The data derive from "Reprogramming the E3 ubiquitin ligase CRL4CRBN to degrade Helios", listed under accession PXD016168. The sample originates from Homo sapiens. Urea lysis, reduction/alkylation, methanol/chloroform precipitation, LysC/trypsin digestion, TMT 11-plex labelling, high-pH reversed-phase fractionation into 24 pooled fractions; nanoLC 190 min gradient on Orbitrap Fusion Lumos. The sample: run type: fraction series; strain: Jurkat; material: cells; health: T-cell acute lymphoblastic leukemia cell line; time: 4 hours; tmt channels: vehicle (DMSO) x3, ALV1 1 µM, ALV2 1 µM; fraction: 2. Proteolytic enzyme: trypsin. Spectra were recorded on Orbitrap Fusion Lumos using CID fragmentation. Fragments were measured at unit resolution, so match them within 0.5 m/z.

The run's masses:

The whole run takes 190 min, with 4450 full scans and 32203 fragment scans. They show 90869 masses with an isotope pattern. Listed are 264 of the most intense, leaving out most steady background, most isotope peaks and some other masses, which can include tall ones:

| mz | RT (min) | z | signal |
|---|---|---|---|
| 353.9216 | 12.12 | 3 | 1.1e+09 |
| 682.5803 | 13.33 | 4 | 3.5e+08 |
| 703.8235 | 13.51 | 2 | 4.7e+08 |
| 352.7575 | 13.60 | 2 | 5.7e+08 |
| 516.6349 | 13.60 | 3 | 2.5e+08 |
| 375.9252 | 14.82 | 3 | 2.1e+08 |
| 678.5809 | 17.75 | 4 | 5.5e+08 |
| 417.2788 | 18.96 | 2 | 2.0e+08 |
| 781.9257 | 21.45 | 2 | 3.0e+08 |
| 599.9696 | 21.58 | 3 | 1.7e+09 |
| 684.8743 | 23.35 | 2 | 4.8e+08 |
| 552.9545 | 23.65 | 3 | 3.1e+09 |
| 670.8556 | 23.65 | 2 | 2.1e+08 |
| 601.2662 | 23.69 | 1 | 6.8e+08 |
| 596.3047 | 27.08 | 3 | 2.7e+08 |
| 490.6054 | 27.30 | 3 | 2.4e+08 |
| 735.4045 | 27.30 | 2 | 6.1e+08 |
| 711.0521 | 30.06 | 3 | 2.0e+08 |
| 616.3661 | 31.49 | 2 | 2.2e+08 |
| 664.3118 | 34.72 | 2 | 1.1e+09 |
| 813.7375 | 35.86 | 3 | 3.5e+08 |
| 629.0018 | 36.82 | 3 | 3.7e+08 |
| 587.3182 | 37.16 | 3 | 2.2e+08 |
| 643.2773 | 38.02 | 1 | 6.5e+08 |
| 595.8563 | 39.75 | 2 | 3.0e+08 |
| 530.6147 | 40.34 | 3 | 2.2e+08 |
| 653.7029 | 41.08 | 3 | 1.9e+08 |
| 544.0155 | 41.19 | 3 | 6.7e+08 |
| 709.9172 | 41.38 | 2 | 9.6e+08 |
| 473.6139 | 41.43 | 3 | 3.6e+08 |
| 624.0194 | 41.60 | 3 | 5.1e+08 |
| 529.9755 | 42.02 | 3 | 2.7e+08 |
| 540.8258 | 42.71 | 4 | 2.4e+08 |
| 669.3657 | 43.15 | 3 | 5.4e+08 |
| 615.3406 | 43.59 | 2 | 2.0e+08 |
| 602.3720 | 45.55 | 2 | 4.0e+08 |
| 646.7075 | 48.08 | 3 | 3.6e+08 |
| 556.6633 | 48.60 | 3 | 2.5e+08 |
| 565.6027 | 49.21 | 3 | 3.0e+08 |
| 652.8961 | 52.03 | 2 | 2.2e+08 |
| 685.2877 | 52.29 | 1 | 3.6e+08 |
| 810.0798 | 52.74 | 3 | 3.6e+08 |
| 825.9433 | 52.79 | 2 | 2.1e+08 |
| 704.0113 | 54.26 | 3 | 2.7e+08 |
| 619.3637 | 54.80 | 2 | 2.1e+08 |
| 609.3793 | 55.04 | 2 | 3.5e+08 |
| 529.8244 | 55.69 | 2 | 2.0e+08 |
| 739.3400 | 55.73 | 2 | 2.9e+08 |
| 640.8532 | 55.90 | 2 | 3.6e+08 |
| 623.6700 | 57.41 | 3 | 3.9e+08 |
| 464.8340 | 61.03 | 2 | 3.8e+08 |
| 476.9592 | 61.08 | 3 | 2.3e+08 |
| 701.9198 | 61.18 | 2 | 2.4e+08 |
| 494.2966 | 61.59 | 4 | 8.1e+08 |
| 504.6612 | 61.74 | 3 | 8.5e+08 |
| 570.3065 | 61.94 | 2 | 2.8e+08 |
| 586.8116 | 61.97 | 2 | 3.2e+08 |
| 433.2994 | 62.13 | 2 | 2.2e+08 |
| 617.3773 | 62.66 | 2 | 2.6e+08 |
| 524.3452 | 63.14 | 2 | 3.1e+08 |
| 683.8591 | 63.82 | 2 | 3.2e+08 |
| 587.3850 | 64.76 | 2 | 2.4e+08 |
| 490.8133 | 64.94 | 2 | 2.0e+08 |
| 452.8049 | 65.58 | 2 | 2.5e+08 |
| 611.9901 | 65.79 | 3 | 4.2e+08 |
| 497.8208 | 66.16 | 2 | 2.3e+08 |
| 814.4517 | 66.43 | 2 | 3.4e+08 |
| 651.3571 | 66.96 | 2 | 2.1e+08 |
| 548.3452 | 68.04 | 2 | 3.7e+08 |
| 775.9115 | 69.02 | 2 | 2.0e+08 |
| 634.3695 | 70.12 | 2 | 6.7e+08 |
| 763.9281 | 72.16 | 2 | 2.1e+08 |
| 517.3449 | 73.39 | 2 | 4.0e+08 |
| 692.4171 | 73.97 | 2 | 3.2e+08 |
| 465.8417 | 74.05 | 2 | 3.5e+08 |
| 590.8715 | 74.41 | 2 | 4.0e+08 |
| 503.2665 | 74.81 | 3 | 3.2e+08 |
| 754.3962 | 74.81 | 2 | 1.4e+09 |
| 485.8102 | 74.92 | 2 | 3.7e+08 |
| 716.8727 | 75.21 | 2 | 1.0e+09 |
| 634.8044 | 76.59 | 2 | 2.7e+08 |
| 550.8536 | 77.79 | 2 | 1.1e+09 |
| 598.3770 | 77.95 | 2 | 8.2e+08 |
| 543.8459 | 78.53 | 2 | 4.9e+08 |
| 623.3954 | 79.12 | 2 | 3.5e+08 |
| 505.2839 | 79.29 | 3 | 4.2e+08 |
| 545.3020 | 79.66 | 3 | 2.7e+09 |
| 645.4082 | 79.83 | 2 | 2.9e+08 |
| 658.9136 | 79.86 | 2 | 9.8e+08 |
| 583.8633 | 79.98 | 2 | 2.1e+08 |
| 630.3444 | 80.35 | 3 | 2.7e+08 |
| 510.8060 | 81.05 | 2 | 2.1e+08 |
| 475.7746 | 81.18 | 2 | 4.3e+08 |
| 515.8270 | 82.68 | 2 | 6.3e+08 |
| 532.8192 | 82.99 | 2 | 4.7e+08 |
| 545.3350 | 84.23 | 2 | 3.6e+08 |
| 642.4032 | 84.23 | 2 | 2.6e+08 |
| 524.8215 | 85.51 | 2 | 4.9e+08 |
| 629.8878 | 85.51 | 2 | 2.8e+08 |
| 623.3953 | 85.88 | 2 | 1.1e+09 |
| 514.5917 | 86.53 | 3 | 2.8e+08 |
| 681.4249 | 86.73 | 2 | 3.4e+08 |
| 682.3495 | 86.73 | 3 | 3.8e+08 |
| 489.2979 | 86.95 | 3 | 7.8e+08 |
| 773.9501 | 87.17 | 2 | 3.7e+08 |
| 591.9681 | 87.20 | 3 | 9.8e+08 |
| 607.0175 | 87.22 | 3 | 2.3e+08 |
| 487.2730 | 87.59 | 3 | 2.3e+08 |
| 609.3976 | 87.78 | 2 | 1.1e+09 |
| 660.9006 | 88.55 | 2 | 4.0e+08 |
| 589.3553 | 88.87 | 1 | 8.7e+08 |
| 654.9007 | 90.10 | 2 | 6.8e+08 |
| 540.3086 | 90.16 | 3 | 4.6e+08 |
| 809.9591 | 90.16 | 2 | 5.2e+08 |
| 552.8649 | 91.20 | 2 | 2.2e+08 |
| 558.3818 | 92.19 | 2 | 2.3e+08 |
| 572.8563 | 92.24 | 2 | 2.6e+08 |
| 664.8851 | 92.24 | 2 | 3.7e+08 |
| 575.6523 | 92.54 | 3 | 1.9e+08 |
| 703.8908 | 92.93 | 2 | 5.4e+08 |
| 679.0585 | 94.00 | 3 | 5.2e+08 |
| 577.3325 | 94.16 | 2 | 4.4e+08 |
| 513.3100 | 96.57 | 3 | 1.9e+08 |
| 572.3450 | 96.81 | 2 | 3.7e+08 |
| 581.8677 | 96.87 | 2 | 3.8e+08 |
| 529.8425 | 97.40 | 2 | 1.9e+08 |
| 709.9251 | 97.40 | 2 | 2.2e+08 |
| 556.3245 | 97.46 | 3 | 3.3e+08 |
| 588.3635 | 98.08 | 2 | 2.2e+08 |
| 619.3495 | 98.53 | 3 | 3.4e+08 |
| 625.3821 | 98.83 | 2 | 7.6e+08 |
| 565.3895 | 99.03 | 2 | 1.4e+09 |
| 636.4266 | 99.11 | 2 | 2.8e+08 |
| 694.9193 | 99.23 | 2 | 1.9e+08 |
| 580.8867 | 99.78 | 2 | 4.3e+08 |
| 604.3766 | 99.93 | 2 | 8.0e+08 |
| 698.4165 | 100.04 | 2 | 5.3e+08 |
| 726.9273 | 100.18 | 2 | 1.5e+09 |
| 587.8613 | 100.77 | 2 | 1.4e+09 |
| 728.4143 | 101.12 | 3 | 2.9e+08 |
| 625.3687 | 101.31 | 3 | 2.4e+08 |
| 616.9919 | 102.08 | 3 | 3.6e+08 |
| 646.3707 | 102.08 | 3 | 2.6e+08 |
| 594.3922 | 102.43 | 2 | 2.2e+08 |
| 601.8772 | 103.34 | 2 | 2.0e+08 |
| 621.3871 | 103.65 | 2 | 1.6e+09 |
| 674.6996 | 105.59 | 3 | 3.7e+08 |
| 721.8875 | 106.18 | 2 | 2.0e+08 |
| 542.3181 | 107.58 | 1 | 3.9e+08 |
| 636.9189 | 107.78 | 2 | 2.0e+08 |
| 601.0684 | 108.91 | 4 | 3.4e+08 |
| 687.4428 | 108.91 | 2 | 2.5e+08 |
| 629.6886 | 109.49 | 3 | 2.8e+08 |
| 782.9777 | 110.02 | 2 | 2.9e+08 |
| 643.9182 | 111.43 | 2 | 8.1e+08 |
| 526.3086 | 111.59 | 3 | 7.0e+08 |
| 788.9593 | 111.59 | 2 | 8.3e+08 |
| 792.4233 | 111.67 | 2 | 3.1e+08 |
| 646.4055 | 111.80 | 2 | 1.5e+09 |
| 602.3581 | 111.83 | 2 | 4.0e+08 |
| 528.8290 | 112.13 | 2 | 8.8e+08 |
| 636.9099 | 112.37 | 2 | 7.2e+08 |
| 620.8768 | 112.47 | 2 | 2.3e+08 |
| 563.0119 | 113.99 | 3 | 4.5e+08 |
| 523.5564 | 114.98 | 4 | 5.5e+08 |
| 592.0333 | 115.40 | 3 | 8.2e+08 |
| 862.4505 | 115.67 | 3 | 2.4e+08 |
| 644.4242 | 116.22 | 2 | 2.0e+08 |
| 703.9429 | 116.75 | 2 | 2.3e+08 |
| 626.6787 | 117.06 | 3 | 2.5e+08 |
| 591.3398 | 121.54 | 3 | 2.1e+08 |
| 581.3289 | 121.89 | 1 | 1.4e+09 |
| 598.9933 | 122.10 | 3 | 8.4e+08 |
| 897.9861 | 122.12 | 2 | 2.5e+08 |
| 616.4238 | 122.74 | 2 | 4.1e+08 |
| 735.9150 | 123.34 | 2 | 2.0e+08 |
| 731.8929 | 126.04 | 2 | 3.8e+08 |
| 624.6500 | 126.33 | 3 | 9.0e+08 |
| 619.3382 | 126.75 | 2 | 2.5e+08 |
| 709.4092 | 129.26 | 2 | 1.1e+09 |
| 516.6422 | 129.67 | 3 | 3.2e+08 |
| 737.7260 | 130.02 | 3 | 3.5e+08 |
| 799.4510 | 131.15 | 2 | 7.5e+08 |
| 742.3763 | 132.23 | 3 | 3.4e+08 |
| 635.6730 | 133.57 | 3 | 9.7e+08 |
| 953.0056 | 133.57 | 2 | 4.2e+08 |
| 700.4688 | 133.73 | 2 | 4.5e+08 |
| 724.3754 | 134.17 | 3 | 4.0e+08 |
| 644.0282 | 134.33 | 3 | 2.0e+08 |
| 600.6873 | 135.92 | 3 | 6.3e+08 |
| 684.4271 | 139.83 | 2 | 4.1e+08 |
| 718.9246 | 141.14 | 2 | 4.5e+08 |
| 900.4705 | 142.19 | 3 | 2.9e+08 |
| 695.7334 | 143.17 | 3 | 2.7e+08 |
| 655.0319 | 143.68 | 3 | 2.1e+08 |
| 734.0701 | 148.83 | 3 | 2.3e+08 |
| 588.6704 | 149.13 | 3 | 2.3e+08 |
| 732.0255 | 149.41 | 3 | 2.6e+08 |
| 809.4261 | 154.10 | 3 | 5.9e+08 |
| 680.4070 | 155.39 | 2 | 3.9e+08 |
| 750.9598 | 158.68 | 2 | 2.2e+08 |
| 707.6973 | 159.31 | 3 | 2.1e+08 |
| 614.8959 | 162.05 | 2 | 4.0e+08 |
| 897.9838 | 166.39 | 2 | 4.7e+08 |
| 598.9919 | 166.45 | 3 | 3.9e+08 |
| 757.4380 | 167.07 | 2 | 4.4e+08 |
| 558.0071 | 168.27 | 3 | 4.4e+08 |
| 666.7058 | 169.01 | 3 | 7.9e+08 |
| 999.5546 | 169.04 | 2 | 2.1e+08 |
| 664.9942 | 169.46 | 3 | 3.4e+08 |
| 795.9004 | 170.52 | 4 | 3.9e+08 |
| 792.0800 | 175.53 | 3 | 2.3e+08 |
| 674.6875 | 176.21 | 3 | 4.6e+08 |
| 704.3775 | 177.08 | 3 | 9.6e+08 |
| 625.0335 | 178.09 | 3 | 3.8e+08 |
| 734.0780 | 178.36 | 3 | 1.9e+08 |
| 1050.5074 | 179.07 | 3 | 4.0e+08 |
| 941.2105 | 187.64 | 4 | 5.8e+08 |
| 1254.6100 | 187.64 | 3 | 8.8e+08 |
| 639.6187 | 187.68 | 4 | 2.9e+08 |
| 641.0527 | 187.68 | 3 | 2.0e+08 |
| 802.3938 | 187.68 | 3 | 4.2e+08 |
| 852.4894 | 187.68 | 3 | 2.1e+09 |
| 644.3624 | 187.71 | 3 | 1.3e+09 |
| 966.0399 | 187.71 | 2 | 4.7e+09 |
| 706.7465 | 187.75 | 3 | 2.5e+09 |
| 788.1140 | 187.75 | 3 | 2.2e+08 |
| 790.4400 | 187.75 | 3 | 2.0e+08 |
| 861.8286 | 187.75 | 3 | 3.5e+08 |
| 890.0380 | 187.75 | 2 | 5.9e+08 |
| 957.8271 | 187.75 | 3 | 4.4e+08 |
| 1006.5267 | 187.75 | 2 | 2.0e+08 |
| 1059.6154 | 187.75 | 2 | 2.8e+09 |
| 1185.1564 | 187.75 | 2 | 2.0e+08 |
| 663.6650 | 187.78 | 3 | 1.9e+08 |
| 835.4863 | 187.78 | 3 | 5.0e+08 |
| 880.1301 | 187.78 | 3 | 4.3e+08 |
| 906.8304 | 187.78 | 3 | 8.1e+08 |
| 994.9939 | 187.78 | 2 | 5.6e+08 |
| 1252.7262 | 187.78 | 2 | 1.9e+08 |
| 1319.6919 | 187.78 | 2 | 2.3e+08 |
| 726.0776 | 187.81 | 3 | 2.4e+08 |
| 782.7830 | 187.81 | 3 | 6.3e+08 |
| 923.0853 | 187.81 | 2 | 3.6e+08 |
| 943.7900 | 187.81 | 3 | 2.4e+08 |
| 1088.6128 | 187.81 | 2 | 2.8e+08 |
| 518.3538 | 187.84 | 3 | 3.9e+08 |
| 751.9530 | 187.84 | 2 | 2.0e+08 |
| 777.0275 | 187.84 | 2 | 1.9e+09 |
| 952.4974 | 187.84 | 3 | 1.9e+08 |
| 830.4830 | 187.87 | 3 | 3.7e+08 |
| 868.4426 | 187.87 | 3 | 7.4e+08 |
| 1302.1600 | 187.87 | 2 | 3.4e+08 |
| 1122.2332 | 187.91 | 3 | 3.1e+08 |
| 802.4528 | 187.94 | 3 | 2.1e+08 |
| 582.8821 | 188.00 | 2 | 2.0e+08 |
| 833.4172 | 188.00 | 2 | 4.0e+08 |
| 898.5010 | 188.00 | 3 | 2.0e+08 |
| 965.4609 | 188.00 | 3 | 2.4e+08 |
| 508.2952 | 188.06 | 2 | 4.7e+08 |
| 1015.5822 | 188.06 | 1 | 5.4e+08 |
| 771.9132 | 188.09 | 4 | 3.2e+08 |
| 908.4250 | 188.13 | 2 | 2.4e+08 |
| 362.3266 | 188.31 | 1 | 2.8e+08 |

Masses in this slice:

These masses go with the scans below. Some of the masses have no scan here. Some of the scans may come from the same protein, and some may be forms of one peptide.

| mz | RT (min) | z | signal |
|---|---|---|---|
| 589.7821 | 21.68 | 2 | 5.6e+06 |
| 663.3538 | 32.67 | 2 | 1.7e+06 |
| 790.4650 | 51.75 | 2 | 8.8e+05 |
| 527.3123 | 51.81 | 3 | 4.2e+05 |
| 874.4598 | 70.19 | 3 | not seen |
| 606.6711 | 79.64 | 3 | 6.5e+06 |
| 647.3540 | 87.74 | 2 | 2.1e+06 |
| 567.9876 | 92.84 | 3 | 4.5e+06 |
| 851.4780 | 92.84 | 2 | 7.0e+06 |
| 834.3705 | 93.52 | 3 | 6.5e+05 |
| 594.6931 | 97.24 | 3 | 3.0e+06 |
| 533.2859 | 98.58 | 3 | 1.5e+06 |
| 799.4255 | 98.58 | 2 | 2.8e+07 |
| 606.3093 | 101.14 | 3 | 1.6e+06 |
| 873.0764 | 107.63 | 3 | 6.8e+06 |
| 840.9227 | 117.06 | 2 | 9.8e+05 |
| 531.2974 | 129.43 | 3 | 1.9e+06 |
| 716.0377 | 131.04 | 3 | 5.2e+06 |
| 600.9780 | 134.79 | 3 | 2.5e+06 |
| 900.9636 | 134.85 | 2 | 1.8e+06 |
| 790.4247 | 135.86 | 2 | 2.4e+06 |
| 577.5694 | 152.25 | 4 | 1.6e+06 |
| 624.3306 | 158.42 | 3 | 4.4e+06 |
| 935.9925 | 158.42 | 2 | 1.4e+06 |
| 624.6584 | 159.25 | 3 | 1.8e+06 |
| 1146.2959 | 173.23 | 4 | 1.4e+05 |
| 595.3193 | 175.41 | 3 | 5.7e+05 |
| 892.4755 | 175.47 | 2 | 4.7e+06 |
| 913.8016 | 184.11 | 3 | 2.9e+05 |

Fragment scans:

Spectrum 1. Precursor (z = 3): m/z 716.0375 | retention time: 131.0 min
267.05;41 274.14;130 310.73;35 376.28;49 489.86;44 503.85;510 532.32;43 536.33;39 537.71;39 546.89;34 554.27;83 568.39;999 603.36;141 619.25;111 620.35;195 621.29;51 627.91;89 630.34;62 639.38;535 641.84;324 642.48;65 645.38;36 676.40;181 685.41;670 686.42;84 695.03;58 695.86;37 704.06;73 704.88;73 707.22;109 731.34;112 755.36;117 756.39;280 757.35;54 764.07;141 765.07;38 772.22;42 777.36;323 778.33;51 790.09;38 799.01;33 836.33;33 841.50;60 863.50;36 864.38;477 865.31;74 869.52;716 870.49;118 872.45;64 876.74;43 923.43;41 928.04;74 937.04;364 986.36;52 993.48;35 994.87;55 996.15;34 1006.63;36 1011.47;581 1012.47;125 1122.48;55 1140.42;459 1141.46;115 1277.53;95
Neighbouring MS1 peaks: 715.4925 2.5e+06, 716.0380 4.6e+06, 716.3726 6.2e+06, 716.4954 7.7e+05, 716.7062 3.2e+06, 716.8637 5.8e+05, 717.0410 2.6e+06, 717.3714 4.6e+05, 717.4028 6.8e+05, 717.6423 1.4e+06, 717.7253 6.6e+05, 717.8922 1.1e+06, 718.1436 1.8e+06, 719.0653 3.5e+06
Proposed sequence: [TMT6plex]-VLQDAIHEFSGTSEEVR
Certainty: confident, 99%
What each peak is:
568.39	b8²⁺
869.52	b6
685.41	b4 or b10²⁺
1011.47	y9
639.38	y11²⁺
503.85	b7²⁺
864.38	y8
1140.42	y10
937.04	b15²⁺
641.84	b9²⁺
777.36	y7
756.39	b5
676.40	b10-H2O²⁺
274.14	y2
1012.47	y9 13C
870.49	b6 13C
755.36	b12-H2O²⁺
1141.46	y10 13C
731.34	y13²⁺
619.25	y5
1277.53	y11
865.31	y8 13C
928.04	b15-H2O²⁺
872.45	b14²⁺
630.34	y11-H2O²⁺
841.50	a6
1122.48	y10-H2O
757.35	b5 13C
778.33	y7 13C
532.32	y4
863.50	b14-H2O²⁺
1006.63	b7
993.48	y9-H2O
799.01	b13-H2O²⁺

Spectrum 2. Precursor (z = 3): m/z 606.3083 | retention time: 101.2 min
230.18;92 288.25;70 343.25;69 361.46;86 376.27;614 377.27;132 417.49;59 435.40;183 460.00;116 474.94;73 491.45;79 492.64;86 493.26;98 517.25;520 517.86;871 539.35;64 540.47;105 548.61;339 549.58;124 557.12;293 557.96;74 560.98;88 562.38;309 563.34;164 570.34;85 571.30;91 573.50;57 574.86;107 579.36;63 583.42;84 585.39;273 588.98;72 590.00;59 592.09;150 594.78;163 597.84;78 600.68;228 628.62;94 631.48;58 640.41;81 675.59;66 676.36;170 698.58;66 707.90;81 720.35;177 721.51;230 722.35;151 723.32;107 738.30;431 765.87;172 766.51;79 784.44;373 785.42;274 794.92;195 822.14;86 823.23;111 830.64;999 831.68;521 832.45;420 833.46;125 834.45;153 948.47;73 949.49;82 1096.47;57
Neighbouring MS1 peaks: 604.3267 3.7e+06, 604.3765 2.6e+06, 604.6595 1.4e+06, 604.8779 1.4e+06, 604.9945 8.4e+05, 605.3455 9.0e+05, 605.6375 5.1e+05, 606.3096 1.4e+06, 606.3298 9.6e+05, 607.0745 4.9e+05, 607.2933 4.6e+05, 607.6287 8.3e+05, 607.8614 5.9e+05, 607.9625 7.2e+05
Proposed sequence: [TMT6plex]-AQQYLDM[Oxidation]C[Carbamidomethyl]WK[TMT6plex]
Certainty: confident, 99%
What each peak is:
376.27	y1
548.61	b7²⁺
562.38	y2
721.51	b9²⁺
435.40	y4²⁺
720.35	b4
722.35	y3
377.27	y1 13C
492.64	y5²⁺
474.94	b6²⁺
948.47	b6
417.49	b5²⁺

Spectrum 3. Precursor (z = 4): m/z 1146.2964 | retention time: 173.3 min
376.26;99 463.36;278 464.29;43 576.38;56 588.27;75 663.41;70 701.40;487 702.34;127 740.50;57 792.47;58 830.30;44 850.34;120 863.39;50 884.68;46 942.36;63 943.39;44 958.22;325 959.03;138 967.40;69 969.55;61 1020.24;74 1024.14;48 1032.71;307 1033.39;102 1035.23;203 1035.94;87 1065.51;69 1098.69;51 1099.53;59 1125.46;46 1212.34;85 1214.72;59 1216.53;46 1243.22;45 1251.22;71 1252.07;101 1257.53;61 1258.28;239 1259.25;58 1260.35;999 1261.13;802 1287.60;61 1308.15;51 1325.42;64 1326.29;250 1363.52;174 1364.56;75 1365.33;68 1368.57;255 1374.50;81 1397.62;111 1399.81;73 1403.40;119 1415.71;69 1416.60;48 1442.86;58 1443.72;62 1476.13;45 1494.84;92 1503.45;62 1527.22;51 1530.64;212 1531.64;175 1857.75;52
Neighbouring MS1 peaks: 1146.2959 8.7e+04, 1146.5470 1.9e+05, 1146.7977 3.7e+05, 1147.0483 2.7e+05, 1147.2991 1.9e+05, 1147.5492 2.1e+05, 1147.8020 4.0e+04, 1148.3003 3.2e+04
Proposed sequence: [TMT6plex]-QTELPGNSC[Carbamidomethyl]AQDPASFMPPQQPC[Carbamidomethyl]SFPSQSLSDAESISK[TMT6plex]
Certainty: confident, 99%
What each peak is:
1260.35	y21²⁺
701.40	b4
1032.71	b17²⁺
463.36	y2
1530.64	b12
1035.23	y17²⁺
1531.64	b12 13C
702.34	b4 13C
1397.62	b11-H2O
376.26	y1
588.27	b3
1251.22	y21-H2O²⁺
663.41	y4
1415.71	b11
1065.51	y8
1503.45	b25²⁺
1257.53	b21²⁺
1287.60	b10
969.55	b7
792.47	y5
1442.86	y24²⁺
576.38	y3
863.39	y6
1416.60	b11 13C
1216.53	b9
464.29	y2 13C

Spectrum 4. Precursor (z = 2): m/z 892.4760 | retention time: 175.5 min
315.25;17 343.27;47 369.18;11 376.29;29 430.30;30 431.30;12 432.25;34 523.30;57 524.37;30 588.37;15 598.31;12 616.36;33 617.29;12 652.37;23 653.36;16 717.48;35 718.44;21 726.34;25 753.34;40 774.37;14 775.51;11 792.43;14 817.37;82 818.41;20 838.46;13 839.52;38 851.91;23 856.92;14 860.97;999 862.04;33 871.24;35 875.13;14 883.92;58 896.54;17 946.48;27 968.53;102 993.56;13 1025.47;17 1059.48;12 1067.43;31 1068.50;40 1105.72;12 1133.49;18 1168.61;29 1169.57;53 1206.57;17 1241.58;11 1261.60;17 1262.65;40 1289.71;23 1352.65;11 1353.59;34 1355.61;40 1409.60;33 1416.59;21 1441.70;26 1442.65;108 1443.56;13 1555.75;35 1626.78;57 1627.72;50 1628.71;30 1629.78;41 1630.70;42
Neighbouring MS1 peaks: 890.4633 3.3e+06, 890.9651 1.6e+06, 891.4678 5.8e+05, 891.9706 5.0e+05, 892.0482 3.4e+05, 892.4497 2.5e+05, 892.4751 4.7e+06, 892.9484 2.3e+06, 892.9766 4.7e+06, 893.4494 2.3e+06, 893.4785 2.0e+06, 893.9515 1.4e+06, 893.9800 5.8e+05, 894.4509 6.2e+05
Proposed sequence: [TMT6plex]-ISWTGDGWEFK[TMT6plex]
Certainty: fairly confident, 90%
What each peak is:
523.30	y2
343.27	b1
717.48	b4
616.36	b3
1067.43	y7
430.30	b2
376.29	y1
1168.61	y8
946.48	b7
1441.70	y10
652.37	y3
718.44	b4 13C
1261.60	b9
838.46	y4
431.30	b2 13C
617.29	b3 13C

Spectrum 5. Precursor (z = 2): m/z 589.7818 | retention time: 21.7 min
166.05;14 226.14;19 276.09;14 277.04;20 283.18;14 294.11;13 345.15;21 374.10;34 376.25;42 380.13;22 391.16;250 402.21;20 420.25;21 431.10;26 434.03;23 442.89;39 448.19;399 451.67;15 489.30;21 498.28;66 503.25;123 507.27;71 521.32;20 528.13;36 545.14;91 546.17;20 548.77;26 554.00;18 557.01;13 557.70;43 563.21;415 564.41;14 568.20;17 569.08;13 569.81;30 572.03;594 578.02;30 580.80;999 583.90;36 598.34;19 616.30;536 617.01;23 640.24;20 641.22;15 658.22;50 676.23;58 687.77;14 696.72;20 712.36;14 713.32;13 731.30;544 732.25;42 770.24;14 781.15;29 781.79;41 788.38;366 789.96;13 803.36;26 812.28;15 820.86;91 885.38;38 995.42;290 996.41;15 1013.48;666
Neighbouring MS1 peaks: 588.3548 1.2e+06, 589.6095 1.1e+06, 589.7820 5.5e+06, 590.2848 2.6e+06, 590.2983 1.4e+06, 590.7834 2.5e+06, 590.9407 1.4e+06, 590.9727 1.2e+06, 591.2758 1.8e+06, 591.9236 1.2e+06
Proposed sequence: [TMT6plex]-DGTLDGPQM[Oxidation]
Certainty: confident, 99%
What each peak is:
580.80	precursor-H2O²⁺
1013.48	b8
731.30	b5
616.30	b4
563.21	y5
448.19	y4
788.38	b6
995.42	b8-H2O
391.16	y3
503.25	b3
545.14	y5-H2O
676.23	y6
658.22	y6-H2O
732.25	b5 13C
885.38	b7
431.10	y4-NH3
345.15	b1
402.21	b2
166.05	y1
564.41	y5 13C
294.11	y2

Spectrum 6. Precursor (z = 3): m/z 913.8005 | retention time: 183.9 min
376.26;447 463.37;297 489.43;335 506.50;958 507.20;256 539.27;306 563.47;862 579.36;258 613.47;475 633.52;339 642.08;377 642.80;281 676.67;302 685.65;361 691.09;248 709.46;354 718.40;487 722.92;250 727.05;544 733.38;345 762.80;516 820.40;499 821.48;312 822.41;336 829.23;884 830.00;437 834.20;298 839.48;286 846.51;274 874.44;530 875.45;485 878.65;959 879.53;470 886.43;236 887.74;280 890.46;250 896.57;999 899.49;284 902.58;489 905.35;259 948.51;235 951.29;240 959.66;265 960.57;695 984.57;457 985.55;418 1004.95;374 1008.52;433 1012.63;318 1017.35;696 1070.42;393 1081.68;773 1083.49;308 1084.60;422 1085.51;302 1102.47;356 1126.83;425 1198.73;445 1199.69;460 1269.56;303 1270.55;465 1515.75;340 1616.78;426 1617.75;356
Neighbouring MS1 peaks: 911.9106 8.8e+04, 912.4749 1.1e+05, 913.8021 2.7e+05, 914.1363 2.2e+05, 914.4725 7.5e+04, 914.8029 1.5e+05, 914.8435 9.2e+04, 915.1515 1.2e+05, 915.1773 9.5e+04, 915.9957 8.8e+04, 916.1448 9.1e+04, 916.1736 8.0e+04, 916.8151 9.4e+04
Proposed sequence: [TMT6plex]-C[Carbamidomethyl]LELEHLTGSTADVYLEYIQR
Certainty: confident, 99%
What each peak is:
878.65	b14²⁺
506.50	b6²⁺
829.23	b13²⁺
874.44	b5
613.47	b8²⁺
984.57	y7
1198.73	y9
642.08	b9²⁺
685.65	b10²⁺ or y11²⁺
1083.49	y8
1269.56	y10
846.51	a5
579.36	y4
951.29	b15-H2O²⁺

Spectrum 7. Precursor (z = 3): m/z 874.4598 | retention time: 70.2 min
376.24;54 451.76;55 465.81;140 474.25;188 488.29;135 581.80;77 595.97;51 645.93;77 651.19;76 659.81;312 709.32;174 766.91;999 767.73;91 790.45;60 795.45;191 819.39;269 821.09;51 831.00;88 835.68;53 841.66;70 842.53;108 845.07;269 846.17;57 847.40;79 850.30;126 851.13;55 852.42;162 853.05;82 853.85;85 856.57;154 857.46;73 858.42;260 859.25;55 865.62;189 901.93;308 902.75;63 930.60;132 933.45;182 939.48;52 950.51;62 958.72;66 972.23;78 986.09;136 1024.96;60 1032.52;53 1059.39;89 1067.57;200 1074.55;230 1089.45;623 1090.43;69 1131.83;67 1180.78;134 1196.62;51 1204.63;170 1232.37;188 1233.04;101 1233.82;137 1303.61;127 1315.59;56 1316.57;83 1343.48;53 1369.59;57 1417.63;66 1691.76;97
Proposed sequence: [TMT6plex]-EDVK[TMT6plex]PYQVN[Deamidated]GVNPAYPESR
Certainty: confident, 99%
What each peak is:
766.91	b9²⁺
1089.45	y10
659.81	b7²⁺
901.93	b12²⁺
819.39	y7
845.07	b11²⁺
1074.55	y17²⁺
1067.57	b15²⁺
795.45	b10²⁺
474.25	b2
933.45	y8
709.32	b8²⁺
1204.63	y11
465.81	b4²⁺
986.09	b14²⁺
488.29	y4
1180.78	b17²⁺
930.60	b4
1303.61	y12
1691.76	y15
651.19	y5
1090.43	y10 13C
950.51	b13²⁺
1024.96	y16²⁺
1032.52	y9
595.97	b6²⁺

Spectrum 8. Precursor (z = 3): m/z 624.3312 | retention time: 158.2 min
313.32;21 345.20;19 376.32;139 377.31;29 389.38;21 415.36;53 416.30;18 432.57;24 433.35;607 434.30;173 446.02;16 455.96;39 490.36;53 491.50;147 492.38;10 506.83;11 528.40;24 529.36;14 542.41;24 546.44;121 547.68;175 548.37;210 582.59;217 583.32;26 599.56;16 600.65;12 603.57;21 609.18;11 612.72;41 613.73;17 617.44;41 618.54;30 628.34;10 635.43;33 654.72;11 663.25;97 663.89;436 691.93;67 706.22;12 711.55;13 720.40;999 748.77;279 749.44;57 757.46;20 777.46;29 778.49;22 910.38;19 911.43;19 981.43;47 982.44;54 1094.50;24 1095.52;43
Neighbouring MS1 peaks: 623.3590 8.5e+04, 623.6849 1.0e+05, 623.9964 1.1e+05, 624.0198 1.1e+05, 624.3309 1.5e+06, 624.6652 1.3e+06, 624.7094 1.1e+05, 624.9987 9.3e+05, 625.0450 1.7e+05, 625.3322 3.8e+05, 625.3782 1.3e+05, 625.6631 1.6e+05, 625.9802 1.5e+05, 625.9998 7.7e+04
Proposed sequence: [TMT6plex]-FC[Carbamidomethyl]MNGAALC[Carbamidomethyl]ALGK[TMT6plex]
Certainty: confident, 99%
What each peak is:
433.35	y2
748.77	b12²⁺
547.68	b8²⁺
434.30	y2 13C
491.50	b7²⁺
376.32	y1
546.44	y3
663.25	b10²⁺
415.36	y2-H2O
981.43	b7
617.44	y4
455.96	b6²⁺
377.31	b1
777.46	y5
528.40	y3-H2O
1094.50	b8
389.38	y5²⁺
416.30	y2-H2O 13C

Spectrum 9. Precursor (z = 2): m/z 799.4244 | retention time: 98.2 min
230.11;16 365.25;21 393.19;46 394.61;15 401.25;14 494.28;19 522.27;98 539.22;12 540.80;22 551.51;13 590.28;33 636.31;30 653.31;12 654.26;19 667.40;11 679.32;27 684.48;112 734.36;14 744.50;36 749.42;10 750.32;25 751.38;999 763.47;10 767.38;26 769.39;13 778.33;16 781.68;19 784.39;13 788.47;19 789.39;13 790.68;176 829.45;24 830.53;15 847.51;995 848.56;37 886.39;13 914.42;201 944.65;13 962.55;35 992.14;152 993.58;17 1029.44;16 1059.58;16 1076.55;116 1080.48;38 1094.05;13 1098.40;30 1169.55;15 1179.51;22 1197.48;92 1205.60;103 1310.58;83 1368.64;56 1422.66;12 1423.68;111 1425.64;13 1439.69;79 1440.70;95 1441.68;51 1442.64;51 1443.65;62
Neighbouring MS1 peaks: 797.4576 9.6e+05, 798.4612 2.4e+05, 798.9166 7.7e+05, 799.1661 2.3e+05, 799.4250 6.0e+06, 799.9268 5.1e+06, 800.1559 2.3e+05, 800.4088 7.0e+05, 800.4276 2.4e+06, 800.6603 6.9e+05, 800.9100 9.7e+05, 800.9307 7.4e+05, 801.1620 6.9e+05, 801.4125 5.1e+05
Proposed sequence: [TMT6plex]-YENDYPSVILR
Certainty: confident, 99%
What each peak is:
751.38	b4
847.51	y7
914.42	b5
790.68	precursor-H2O²⁺
1076.55	y9
684.48	y6
1423.68	b10
1205.60	y10
522.27	b2
1197.48	b8
1310.58	b9
393.19	b1
1080.48	b7-H2O
848.56	y7 13C
962.55	y8
1098.40	b7
636.31	b3
829.45	y7-H2O
1179.51	b8-H2O
365.25	a1
401.25	y3

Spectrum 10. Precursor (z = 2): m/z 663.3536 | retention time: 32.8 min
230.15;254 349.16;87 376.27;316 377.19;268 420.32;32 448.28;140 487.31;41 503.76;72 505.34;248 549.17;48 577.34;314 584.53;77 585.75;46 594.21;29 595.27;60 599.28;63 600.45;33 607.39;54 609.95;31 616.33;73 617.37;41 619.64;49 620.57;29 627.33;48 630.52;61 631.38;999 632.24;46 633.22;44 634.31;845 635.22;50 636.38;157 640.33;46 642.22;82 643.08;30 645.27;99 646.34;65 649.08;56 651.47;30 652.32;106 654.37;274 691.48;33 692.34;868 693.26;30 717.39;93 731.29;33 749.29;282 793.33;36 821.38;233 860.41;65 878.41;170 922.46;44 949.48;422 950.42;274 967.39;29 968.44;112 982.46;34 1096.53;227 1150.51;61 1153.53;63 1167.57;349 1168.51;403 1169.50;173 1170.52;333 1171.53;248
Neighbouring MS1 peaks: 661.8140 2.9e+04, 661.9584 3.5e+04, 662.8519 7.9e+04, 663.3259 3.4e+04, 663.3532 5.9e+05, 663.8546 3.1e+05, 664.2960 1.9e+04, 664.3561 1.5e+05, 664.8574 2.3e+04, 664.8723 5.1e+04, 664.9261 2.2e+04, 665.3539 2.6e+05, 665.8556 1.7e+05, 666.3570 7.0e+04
Proposed sequence: [TMT6plex]-FAEDEEK[TMT6plex]
Certainty: confident, 99%
What each peak is:
692.34	b4
634.31	y3
949.48	y6
376.27	y1
577.34	b3
749.29	y4
654.37	precursor-H2O²⁺
377.19	b1
505.34	y2
821.38	b5
878.41	y5
448.28	b2
349.16	a1
616.33	y3-H2O
860.41	y5-H2O
635.22	y3 13C
922.46	a6
487.31	y2-H2O
731.29	y4-H2O
420.32	a2
693.26	b4 13C

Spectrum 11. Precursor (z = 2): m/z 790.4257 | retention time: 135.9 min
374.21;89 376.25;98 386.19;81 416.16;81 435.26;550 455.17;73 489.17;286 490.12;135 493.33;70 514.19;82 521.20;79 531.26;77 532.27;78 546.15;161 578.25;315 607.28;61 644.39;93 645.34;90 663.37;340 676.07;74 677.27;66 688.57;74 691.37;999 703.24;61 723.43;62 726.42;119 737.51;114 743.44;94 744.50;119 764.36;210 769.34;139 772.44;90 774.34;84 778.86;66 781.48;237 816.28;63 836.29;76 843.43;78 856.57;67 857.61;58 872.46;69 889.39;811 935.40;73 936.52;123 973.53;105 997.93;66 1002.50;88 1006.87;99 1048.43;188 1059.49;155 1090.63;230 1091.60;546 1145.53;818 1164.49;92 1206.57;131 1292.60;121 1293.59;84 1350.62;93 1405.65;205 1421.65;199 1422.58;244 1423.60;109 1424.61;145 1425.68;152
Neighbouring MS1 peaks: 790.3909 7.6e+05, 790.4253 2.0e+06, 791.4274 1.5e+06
Proposed sequence: [TMT6plex]-GSFGLPGQGDFLR
Certainty: confident, 99%
What each peak is:
691.37	b5
1145.53	b10
889.39	y8
435.26	y3
663.37	a5
578.25	b4
781.48	precursor-H2O²⁺
1405.65	b12
1059.49	y10
1206.57	y11
1292.60	b11
973.53	b8
374.21	b2
1002.50	y9
1293.59	y12
774.34	y7-H2O
521.20	b3
532.27	y4-H2O
493.33	a3
872.46	y8-NH3
607.28	y5

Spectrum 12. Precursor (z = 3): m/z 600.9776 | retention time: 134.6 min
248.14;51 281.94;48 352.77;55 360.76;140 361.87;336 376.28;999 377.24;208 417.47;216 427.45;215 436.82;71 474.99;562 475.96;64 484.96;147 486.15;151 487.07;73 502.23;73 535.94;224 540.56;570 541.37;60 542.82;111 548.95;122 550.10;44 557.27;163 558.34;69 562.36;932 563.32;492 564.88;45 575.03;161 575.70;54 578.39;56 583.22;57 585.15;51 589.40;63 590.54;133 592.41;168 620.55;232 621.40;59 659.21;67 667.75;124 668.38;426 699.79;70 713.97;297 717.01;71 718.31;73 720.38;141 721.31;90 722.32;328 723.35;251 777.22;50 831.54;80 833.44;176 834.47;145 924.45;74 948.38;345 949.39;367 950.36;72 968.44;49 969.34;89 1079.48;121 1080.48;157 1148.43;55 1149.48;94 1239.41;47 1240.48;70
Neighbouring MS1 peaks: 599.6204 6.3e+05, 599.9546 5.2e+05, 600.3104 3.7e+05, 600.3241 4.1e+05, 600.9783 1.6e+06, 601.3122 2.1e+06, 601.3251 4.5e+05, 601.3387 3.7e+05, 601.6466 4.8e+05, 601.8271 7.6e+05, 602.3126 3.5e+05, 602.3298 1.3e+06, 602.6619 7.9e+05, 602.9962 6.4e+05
Relative to scan 2, this peptide measures about 15.99 Da lighter. Shared peaks include scan 2's b4, b5²⁺, b6, b6²⁺, y1, y2 and y3. Moved by the same mass, divided by the ion's charge: scan 2's b7²⁺ to 540.56, y4²⁺ to 427.45, y5²⁺ to 484.96.
Proposed sequence: [TMT6plex]-AQQYLDMC[Carbamidomethyl]WK[TMT6plex]
Certainty: confident, 99%
What each peak is:
376.28	y1
562.36	y2
540.56	b7²⁺
474.99	b6²⁺
948.38	b6
361.87	y3²⁺
722.32	y3
620.55	b8²⁺
417.47	b5²⁺
427.45	y4²⁺
377.24	y1 13C
833.44	b5
557.27	b3
484.96	y5²⁺
720.38	b4
360.76	b4²⁺
1079.48	b7
558.34	b3 13C
968.44	y5
1239.41	b8

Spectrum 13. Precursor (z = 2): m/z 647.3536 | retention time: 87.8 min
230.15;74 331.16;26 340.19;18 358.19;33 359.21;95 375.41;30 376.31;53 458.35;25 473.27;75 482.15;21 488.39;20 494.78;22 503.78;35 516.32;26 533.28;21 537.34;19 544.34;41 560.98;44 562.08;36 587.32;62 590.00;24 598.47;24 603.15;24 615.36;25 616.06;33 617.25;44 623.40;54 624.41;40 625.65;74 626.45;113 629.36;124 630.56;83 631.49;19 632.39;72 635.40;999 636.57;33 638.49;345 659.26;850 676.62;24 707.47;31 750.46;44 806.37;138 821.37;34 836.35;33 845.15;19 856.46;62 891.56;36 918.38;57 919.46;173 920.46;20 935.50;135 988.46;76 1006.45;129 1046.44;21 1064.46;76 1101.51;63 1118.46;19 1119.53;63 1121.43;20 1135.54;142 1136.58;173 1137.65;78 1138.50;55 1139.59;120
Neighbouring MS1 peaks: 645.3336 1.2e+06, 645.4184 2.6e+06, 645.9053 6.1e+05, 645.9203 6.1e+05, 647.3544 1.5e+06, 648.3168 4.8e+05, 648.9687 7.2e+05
Proposed sequence: [TMT6plex]-ENADFLSLR
Certainty: confident, 99%
What each peak is:
635.40	y5
659.26	b4
638.49	precursor-H2O²⁺
919.46	b6
806.37	b5
935.50	y8
1006.45	b7
359.21	b1
988.46	b7-H2O
473.27	b2
1119.53	b8
1101.51	b8-H2O
918.38	y8-NH3
750.46	y6
544.34	b3
821.37	y7
358.19	y3-NH3
636.57	y5 13C
516.32	a3
331.16	a1
488.39	y4
920.46	b6 13C

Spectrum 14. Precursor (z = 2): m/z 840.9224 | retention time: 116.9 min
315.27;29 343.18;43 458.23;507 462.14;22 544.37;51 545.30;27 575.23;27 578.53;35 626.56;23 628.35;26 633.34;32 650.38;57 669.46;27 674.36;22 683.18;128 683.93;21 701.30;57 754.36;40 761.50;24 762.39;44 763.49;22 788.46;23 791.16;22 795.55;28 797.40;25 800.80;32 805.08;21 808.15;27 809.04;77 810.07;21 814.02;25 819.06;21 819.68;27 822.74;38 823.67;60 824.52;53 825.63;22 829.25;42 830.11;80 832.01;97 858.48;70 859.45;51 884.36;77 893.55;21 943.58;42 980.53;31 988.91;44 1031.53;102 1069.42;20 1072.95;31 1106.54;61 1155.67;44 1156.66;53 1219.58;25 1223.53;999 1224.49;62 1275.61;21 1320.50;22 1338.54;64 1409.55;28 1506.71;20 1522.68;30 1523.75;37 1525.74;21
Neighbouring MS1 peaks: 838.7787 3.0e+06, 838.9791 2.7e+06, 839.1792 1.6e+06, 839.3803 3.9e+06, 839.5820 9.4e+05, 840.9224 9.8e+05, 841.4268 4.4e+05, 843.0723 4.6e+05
Proposed sequence: [TMT6plex]-LDPGGQSFPFC[Carbamidomethyl]AR
Certainty: confident, 99%
What each peak is:
1223.53	y11
458.23	b2
1031.53	b8
832.01	precursor-H2O²⁺
1338.54	y12
1224.49	y11 13C
650.38	y5
343.18	b1
633.34	y5-NH3
315.27	a1
669.46	b5
1320.50	y12-H2O
1275.61	b10
1069.42	y9
1506.71	b12

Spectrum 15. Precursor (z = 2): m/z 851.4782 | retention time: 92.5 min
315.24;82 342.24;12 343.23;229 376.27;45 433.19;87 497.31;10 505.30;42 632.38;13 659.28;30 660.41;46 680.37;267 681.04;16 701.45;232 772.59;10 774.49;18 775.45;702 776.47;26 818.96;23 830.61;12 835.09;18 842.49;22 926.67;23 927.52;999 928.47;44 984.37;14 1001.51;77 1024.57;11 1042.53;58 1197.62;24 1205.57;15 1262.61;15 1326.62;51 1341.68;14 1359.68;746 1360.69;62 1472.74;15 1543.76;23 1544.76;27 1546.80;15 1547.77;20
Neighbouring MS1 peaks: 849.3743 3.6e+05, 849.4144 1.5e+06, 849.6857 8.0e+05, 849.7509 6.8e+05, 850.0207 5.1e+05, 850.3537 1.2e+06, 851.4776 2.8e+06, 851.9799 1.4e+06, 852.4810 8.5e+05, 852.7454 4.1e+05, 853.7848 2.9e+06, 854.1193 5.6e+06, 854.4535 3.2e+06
Proposed sequence: [TMT6plex]-IPGYDPEPVEK[TMT6plex]
Certainty: confident, 99%
What each peak is:
927.52	y6
1359.68	y10
775.45	b5
680.37	y10²⁺
701.45	y4
343.23	b1
315.24	a1
1001.51	b7
1360.69	y10 13C
1042.53	y7
1326.62	b10
660.41	b4
376.27	y1
928.47	y6 13C
505.30	y2
776.47	b5 13C
1197.62	b9
842.49	precursor-H2O²⁺
1341.68	y10-H2O
1024.57	y7-H2O
497.31	b3

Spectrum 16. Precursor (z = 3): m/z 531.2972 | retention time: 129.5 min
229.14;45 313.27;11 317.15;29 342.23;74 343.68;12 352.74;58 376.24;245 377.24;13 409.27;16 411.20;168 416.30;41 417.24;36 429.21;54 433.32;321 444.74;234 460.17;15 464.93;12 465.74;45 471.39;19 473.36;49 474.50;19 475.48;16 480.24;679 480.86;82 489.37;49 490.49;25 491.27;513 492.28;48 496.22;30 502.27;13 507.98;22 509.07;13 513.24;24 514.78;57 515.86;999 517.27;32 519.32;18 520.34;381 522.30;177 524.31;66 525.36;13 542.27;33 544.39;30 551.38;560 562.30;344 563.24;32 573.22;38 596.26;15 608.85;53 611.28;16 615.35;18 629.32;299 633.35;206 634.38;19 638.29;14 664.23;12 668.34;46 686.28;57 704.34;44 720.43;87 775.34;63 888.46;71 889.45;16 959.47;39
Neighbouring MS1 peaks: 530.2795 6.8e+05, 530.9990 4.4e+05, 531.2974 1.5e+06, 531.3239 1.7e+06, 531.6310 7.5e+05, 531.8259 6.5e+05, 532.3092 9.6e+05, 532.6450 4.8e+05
Proposed sequence: [TMT6plex]-MADDLLAAADK[TMT6plex]
Certainty: confident, 99%
What each peak is:
515.86	b8²⁺
480.24	b7²⁺
551.38	b9²⁺
491.27	y2
562.30	y3
376.24	y1
444.74	b6²⁺
633.35	y4
888.46	b6
775.34	b5
352.74	y5²⁺
608.85	b10²⁺
473.36	y2-H2O
492.28	y2 13C
465.74	y7²⁺
704.34	y5
959.47	b7
542.27	b9-H2O²⁺
563.24	y3 13C
544.39	y3-H2O
317.15	y4²⁺
634.38	y4 13C
474.50	y2-H2O 13C
889.45	b6 13C
377.24	y1 13C

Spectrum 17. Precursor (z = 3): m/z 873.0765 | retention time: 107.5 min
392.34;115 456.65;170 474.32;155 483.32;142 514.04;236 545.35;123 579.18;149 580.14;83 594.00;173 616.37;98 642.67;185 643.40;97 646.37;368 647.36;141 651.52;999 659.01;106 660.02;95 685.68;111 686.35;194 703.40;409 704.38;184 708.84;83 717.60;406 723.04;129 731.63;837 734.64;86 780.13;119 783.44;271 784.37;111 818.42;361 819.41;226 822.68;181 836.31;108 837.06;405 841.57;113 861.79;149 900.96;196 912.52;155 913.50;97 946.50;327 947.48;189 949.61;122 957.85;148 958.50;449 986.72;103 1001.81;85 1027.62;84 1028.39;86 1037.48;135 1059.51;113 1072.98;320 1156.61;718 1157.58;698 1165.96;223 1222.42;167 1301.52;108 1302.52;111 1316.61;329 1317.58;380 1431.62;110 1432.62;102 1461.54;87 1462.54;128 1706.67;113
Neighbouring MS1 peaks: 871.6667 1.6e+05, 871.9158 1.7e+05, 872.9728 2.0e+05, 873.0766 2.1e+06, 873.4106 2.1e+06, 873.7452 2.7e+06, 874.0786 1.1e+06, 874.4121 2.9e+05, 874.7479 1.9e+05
Proposed sequence: [TMT6plex]-GPVYHENC[Carbamidomethyl]DC[Carbamidomethyl]PLQDSAAWLR
Certainty: confident, 99%
What each peak is:
651.52	b9²⁺
731.63	b10²⁺
1156.61	y10
703.40	y6
646.37	b4
818.42	y7
1316.61	y11
946.50	y8
783.44	b5
514.04	b7²⁺
819.41	y7 13C
1165.96	y19²⁺ or b18²⁺
686.35	y6-NH3
947.48	y8 13C
704.38	y6 13C
594.00	b8²⁺
456.65	b6²⁺
1222.42	b19²⁺
912.52	b6
474.32	y3
579.18	y10²⁺
957.85	b14²⁺
483.32	b3
647.36	b4 13C
545.35	y4
780.13	b11²⁺
392.34	b5²⁺
1059.51	y9
784.37	b5 13C
1302.52	b9 13C
1431.62	y12
836.31	b12²⁺
1301.52	b9
659.01	y11²⁺
986.72	y16²⁺
1432.62	y12 13C
616.37	y5
913.50	b6 13C
1461.54	b10
1001.81	b15²⁺

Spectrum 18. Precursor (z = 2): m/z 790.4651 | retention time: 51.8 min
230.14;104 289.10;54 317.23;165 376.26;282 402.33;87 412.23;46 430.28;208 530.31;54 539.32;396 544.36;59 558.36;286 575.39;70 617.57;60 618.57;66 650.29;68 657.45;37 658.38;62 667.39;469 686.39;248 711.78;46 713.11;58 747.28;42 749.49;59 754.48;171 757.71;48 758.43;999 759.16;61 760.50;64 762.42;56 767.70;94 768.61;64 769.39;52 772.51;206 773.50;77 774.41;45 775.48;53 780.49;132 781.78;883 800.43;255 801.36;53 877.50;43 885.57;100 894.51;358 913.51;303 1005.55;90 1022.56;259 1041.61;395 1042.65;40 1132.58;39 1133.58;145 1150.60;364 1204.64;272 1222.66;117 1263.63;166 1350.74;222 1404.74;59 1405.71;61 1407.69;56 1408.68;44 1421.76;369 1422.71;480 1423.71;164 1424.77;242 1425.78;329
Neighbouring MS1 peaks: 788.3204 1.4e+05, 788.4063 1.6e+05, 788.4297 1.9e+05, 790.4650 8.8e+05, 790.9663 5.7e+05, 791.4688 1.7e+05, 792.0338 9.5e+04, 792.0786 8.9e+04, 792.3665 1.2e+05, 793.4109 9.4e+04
Proposed sequence: [TMT6plex]-SIQQNIQYK[TMT6plex]
Certainty: confident, 99%
What each peak is:
781.78	precursor-H2O²⁺
667.39	y3
539.32	y2
1041.61	b7
1150.60	y7
894.51	y5
913.51	b6
558.36	b3
376.26	y1
1204.64	b8
1022.56	y6
800.43	b5
686.39	b4
430.28	b2
772.51	a5
1263.63	y8
317.23	b1
1133.58	y7-NH3
780.49	y4
885.57	a6
1005.55	y6-NH3
402.33	a2
650.29	y3-NH3
658.38	a4
762.42	y4-H2O
289.10	a1
530.31	a3
801.36	b5 13C
412.23	b2-H2O
877.50	y5-NH3
1042.65	b7 13C
1132.58	y7-H2O

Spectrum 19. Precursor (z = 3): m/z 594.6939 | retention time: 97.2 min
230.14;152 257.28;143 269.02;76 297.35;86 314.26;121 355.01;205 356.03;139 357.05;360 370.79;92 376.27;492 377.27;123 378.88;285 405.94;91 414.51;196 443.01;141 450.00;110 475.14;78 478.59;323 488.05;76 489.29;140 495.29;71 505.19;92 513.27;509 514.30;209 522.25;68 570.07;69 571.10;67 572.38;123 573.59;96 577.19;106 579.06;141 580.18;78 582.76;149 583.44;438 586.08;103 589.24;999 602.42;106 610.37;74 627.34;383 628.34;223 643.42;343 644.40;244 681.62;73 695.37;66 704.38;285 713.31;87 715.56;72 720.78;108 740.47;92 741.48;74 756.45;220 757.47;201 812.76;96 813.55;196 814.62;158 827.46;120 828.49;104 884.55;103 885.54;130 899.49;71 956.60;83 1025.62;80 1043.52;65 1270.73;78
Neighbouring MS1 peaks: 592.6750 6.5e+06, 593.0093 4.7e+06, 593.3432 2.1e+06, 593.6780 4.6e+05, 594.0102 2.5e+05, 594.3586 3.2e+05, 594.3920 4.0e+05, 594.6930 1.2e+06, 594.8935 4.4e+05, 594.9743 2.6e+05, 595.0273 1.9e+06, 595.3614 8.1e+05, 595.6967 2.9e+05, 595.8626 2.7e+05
Proposed sequence: [TMT6plex]-LTQALQASLNHK[TMT6plex]
Certainty: confident, 99%
What each peak is:
513.27	y2
376.27	y1
627.34	y3
643.42	b4
478.59	b7²⁺
378.88	b5²⁺
704.38	b11²⁺
756.45	b5
514.30	y2 13C
414.51	y5²⁺
257.28	y2²⁺
443.01	b6²⁺
572.38	b3
377.27	y1 13C
314.26	y3²⁺
827.46	y5
450.00	y6²⁺
720.78	y11²⁺
884.55	b6
370.79	y4²⁺
740.47	y4
610.37	y3-NH3
495.29	y2-H2O
522.25	b8²⁺

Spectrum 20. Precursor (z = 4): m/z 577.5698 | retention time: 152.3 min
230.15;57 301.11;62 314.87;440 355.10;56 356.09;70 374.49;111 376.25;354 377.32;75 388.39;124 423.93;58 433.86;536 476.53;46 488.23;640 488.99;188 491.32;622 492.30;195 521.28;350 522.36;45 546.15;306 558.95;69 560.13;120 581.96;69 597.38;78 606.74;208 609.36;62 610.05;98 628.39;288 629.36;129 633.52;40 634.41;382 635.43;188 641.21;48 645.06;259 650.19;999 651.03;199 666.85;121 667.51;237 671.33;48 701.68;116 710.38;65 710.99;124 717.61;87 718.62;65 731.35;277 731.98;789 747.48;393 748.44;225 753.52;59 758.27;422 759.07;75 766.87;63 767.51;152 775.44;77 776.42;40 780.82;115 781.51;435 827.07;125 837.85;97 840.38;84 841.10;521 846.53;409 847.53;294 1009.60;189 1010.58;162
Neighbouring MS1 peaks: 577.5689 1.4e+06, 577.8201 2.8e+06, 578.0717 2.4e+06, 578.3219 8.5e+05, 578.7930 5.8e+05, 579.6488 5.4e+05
Proposed sequence: [TMT6plex]-YQLLVYHADSLFHDK[TMT6plex]
Certainty: confident, 99%
What each peak is:
650.19	y9²⁺
488.23	y10³⁺ or y6²⁺
491.32	y2
433.86	y9³⁺
314.87	y3²⁺
846.53	b5
747.48	b4
634.41	b3
376.25	y1
521.28	b2
546.15	y7²⁺
628.39	y3
731.35	y10²⁺
748.44	b4 13C
492.30	y2 13C
1009.60	b6
635.43	b3 13C
629.36	y3 13C
388.39	y4²⁺
666.85	b9²⁺
780.82	y11²⁺
837.85	y12²⁺
840.38	b12²⁺
775.44	y4
377.32	y1 13C
710.38	b10²⁺
766.87	b11²⁺
609.36	b8²⁺
522.36	b2 13C
776.42	y4 13C

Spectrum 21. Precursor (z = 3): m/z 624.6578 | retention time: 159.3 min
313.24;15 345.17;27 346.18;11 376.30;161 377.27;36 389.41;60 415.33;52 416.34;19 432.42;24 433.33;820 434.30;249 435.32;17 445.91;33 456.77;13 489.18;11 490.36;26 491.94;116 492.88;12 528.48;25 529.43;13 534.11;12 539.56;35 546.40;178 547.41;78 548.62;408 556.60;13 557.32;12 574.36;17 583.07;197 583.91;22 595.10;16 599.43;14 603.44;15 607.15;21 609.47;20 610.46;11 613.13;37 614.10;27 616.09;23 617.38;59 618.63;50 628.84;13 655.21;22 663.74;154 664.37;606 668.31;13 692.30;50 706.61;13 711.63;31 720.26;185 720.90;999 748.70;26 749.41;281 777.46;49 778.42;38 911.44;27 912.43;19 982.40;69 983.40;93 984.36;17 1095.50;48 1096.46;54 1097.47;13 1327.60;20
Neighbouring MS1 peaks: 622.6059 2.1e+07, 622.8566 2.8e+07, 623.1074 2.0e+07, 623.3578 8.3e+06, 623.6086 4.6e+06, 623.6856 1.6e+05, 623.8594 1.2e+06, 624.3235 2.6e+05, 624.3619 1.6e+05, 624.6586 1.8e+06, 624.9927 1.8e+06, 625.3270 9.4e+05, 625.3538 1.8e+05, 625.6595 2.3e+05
Against scan 8, this peptide measures about 0.98 Da heavier. Shared peaks include that scan's b7²⁺, b10²⁺, y1, y2, y3, y4, y5 and y5²⁺.
Proposed sequence: [TMT6plex]-FC[Carbamidomethyl]MN[Deamidated]GAALC[Carbamidomethyl]ALGK[TMT6plex]
Certainty: fairly confident, 95%
What each peak is:
433.33	y2
548.62	b8²⁺
434.30	y2 13C
720.26	b11²⁺
546.40	y3
376.30	y1
663.74	b10²⁺
491.94	b7²⁺
547.41	y3 13C
982.40	b7
389.41	y5²⁺
617.38	y4
415.33	y2-H2O
777.46	y5
1095.50	b8
377.27	b1
445.91	y6²⁺
911.44	b6
528.48	y3-H2O
912.43	b6 13C
416.34	y2-H2O 13C

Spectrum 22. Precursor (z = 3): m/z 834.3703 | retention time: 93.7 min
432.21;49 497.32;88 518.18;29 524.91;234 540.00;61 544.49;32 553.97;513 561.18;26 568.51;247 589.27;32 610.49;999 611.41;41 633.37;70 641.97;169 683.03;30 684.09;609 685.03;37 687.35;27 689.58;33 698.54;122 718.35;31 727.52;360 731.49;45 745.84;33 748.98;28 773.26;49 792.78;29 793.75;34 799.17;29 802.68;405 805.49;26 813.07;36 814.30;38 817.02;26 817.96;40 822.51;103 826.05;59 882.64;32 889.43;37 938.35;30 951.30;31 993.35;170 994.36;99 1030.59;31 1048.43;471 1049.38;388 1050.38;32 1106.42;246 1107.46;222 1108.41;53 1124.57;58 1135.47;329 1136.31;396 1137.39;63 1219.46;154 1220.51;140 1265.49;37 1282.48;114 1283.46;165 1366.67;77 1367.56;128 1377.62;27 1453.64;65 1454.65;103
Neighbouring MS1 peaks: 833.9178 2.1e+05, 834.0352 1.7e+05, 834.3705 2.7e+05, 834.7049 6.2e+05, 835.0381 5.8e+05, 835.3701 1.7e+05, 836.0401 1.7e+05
Proposed sequence: [TMT6plex]-C[Carbamidomethyl]QAC[Carbamidomethyl]DEIIFSPEC[Carbamidomethyl]TEAEGR
Certainty: confident, 99%
What each peak is:
610.49	b8²⁺
684.09	b9²⁺
553.97	b7²⁺
1048.43	y9
1049.38	y9 13C
727.52	b10²⁺
1135.47	y10 or b17²⁺
568.51	y10²⁺
1106.42	b7
524.91	y9²⁺
993.35	b6
641.97	y11²⁺
1219.46	b8
1220.51	b8 13C
698.54	y12²⁺
1282.48	y11
994.36	b6 13C
497.32	b6²⁺
1366.67	b9
1453.64	b10
432.21	y4
1265.49	y11-NH3
745.84	y13-H2O²⁺
589.27	b3
718.35	b10-H2O²⁺
951.30	y8
518.18	b2
561.18	y5

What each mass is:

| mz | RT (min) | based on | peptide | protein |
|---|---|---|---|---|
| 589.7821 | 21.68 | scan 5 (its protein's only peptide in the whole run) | [TMT6plex]-DGTLDGPQM[Oxidation] | MRI1 (rests on one peptide) |
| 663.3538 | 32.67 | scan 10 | [TMT6plex]-FAEDEEK[TMT6plex] | NOM1 |
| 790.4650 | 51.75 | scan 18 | [TMT6plex]-SIQQNIQYK[TMT6plex] | NR1D1 (or a close relative) |
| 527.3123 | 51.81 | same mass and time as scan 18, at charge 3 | [TMT6plex]-SIQQNIQYK[TMT6plex] | NR1D1 (or a close relative) |
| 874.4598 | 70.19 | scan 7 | [TMT6plex]-EDVK[TMT6plex]PYQVN[Deamidated]GVNPAYPESR | ETS1 |
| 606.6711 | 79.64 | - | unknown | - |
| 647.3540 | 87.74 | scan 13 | [TMT6plex]-ENADFLSLR | ANKRD12 |
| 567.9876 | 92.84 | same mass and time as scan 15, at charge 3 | [TMT6plex]-IPGYDPEPVEK[TMT6plex] | NOM1 |
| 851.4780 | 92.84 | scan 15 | [TMT6plex]-IPGYDPEPVEK[TMT6plex] | NOM1 |
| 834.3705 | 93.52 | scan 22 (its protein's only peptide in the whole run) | [TMT6plex]-C[Carbamidomethyl]QAC[Carbamidomethyl]DEIIFSPEC[Carbamidomethyl]TEAEGR | PRICKLE3 (rests on one peptide) |
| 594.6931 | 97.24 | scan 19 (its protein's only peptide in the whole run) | [TMT6plex]-LTQALQASLNHK[TMT6plex] | ESPL1 (rests on one peptide) |
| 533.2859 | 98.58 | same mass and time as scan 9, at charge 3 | [TMT6plex]-YENDYPSVILR | ETS1 |
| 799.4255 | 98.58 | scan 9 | [TMT6plex]-YENDYPSVILR | ETS1 |
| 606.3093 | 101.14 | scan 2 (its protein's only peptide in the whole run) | [TMT6plex]-AQQYLDM[Oxidation]C[Carbamidomethyl]WK[TMT6plex] | FNBP1L (rests on one peptide) |
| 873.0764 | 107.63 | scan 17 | [TMT6plex]-GPVYHENC[Carbamidomethyl]DC[Carbamidomethyl]PLQDSAAWLR | POGLUT2 |
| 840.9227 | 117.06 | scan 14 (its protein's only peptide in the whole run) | [TMT6plex]-LDPGGQSFPFC[Carbamidomethyl]AR | CENPO (rests on one peptide) |
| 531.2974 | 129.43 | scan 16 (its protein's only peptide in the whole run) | [TMT6plex]-MADDLLAAADK[TMT6plex] | SPOP (rests on one peptide) |
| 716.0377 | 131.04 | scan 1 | [TMT6plex]-VLQDAIHEFSGTSEEVR | TTC21B |
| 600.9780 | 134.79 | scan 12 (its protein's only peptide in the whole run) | [TMT6plex]-AQQYLDMC[Carbamidomethyl]WK[TMT6plex] | FNBP1L (rests on one peptide) |
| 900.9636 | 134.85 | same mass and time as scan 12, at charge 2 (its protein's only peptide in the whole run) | [TMT6plex]-AQQYLDMC[Carbamidomethyl]WK[TMT6plex] | FNBP1L (rests on one peptide) |
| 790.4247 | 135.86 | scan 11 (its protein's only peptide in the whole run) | [TMT6plex]-GSFGLPGQGDFLR | PITPNM2 (rests on one peptide) |
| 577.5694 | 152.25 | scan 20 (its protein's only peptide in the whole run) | [TMT6plex]-YQLLVYHADSLFHDK[TMT6plex] | ANAPC7 (rests on one peptide) |
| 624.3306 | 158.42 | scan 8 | [TMT6plex]-FC[Carbamidomethyl]MNGAALC[Carbamidomethyl]ALGK[TMT6plex] | ETS1 |
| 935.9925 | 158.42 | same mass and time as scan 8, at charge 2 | [TMT6plex]-FC[Carbamidomethyl]MNGAALC[Carbamidomethyl]ALGK[TMT6plex] | ETS1 |
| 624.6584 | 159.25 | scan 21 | [TMT6plex]-FC[Carbamidomethyl]MN[Deamidated]GAALC[Carbamidomethyl]ALGK[TMT6plex] | ETS1 |
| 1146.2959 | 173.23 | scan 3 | [TMT6plex]-QTELPGNSC[Carbamidomethyl]AQDPASFMPPQQPC[Carbamidomethyl]SFPSQSLSDAESISK[TMT6plex] | ANKRD12 |
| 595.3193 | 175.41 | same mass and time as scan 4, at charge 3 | [TMT6plex]-ISWTGDGWEFK[TMT6plex] | ETS1 (or a close relative) |
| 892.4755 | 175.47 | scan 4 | [TMT6plex]-ISWTGDGWEFK[TMT6plex] | ETS1 (or a close relative) |
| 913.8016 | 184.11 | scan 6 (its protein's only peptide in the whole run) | [TMT6plex]-C[Carbamidomethyl]LELEHLTGSTADVYLEYIQR | MRPS10 (rests on one peptide) |

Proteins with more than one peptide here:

- Scans 3 and 13: 2 peptides of Ankyrin repeat domain-containing protein 12 (ANKRD12, Q6UB98). These scans cover residues 1461-1507 of its 2062 residues.
- Scans 4, 7, 8, 9 and 21: 4 peptides of Protein C-ets-1 (ETS1, P14921). These scans cover residues 98-110, 135-153, 201-211 and 354-364 of its 441 residues. 1 of the peptides could also come from a close relative.
- Scans 10 and 15: 2 peptides of Nucleolar MIF4G domain-containing protein 1 (NOM1, Q5C9Z4). These scans cover residues 310-316 and 563-573 of its 860 residues.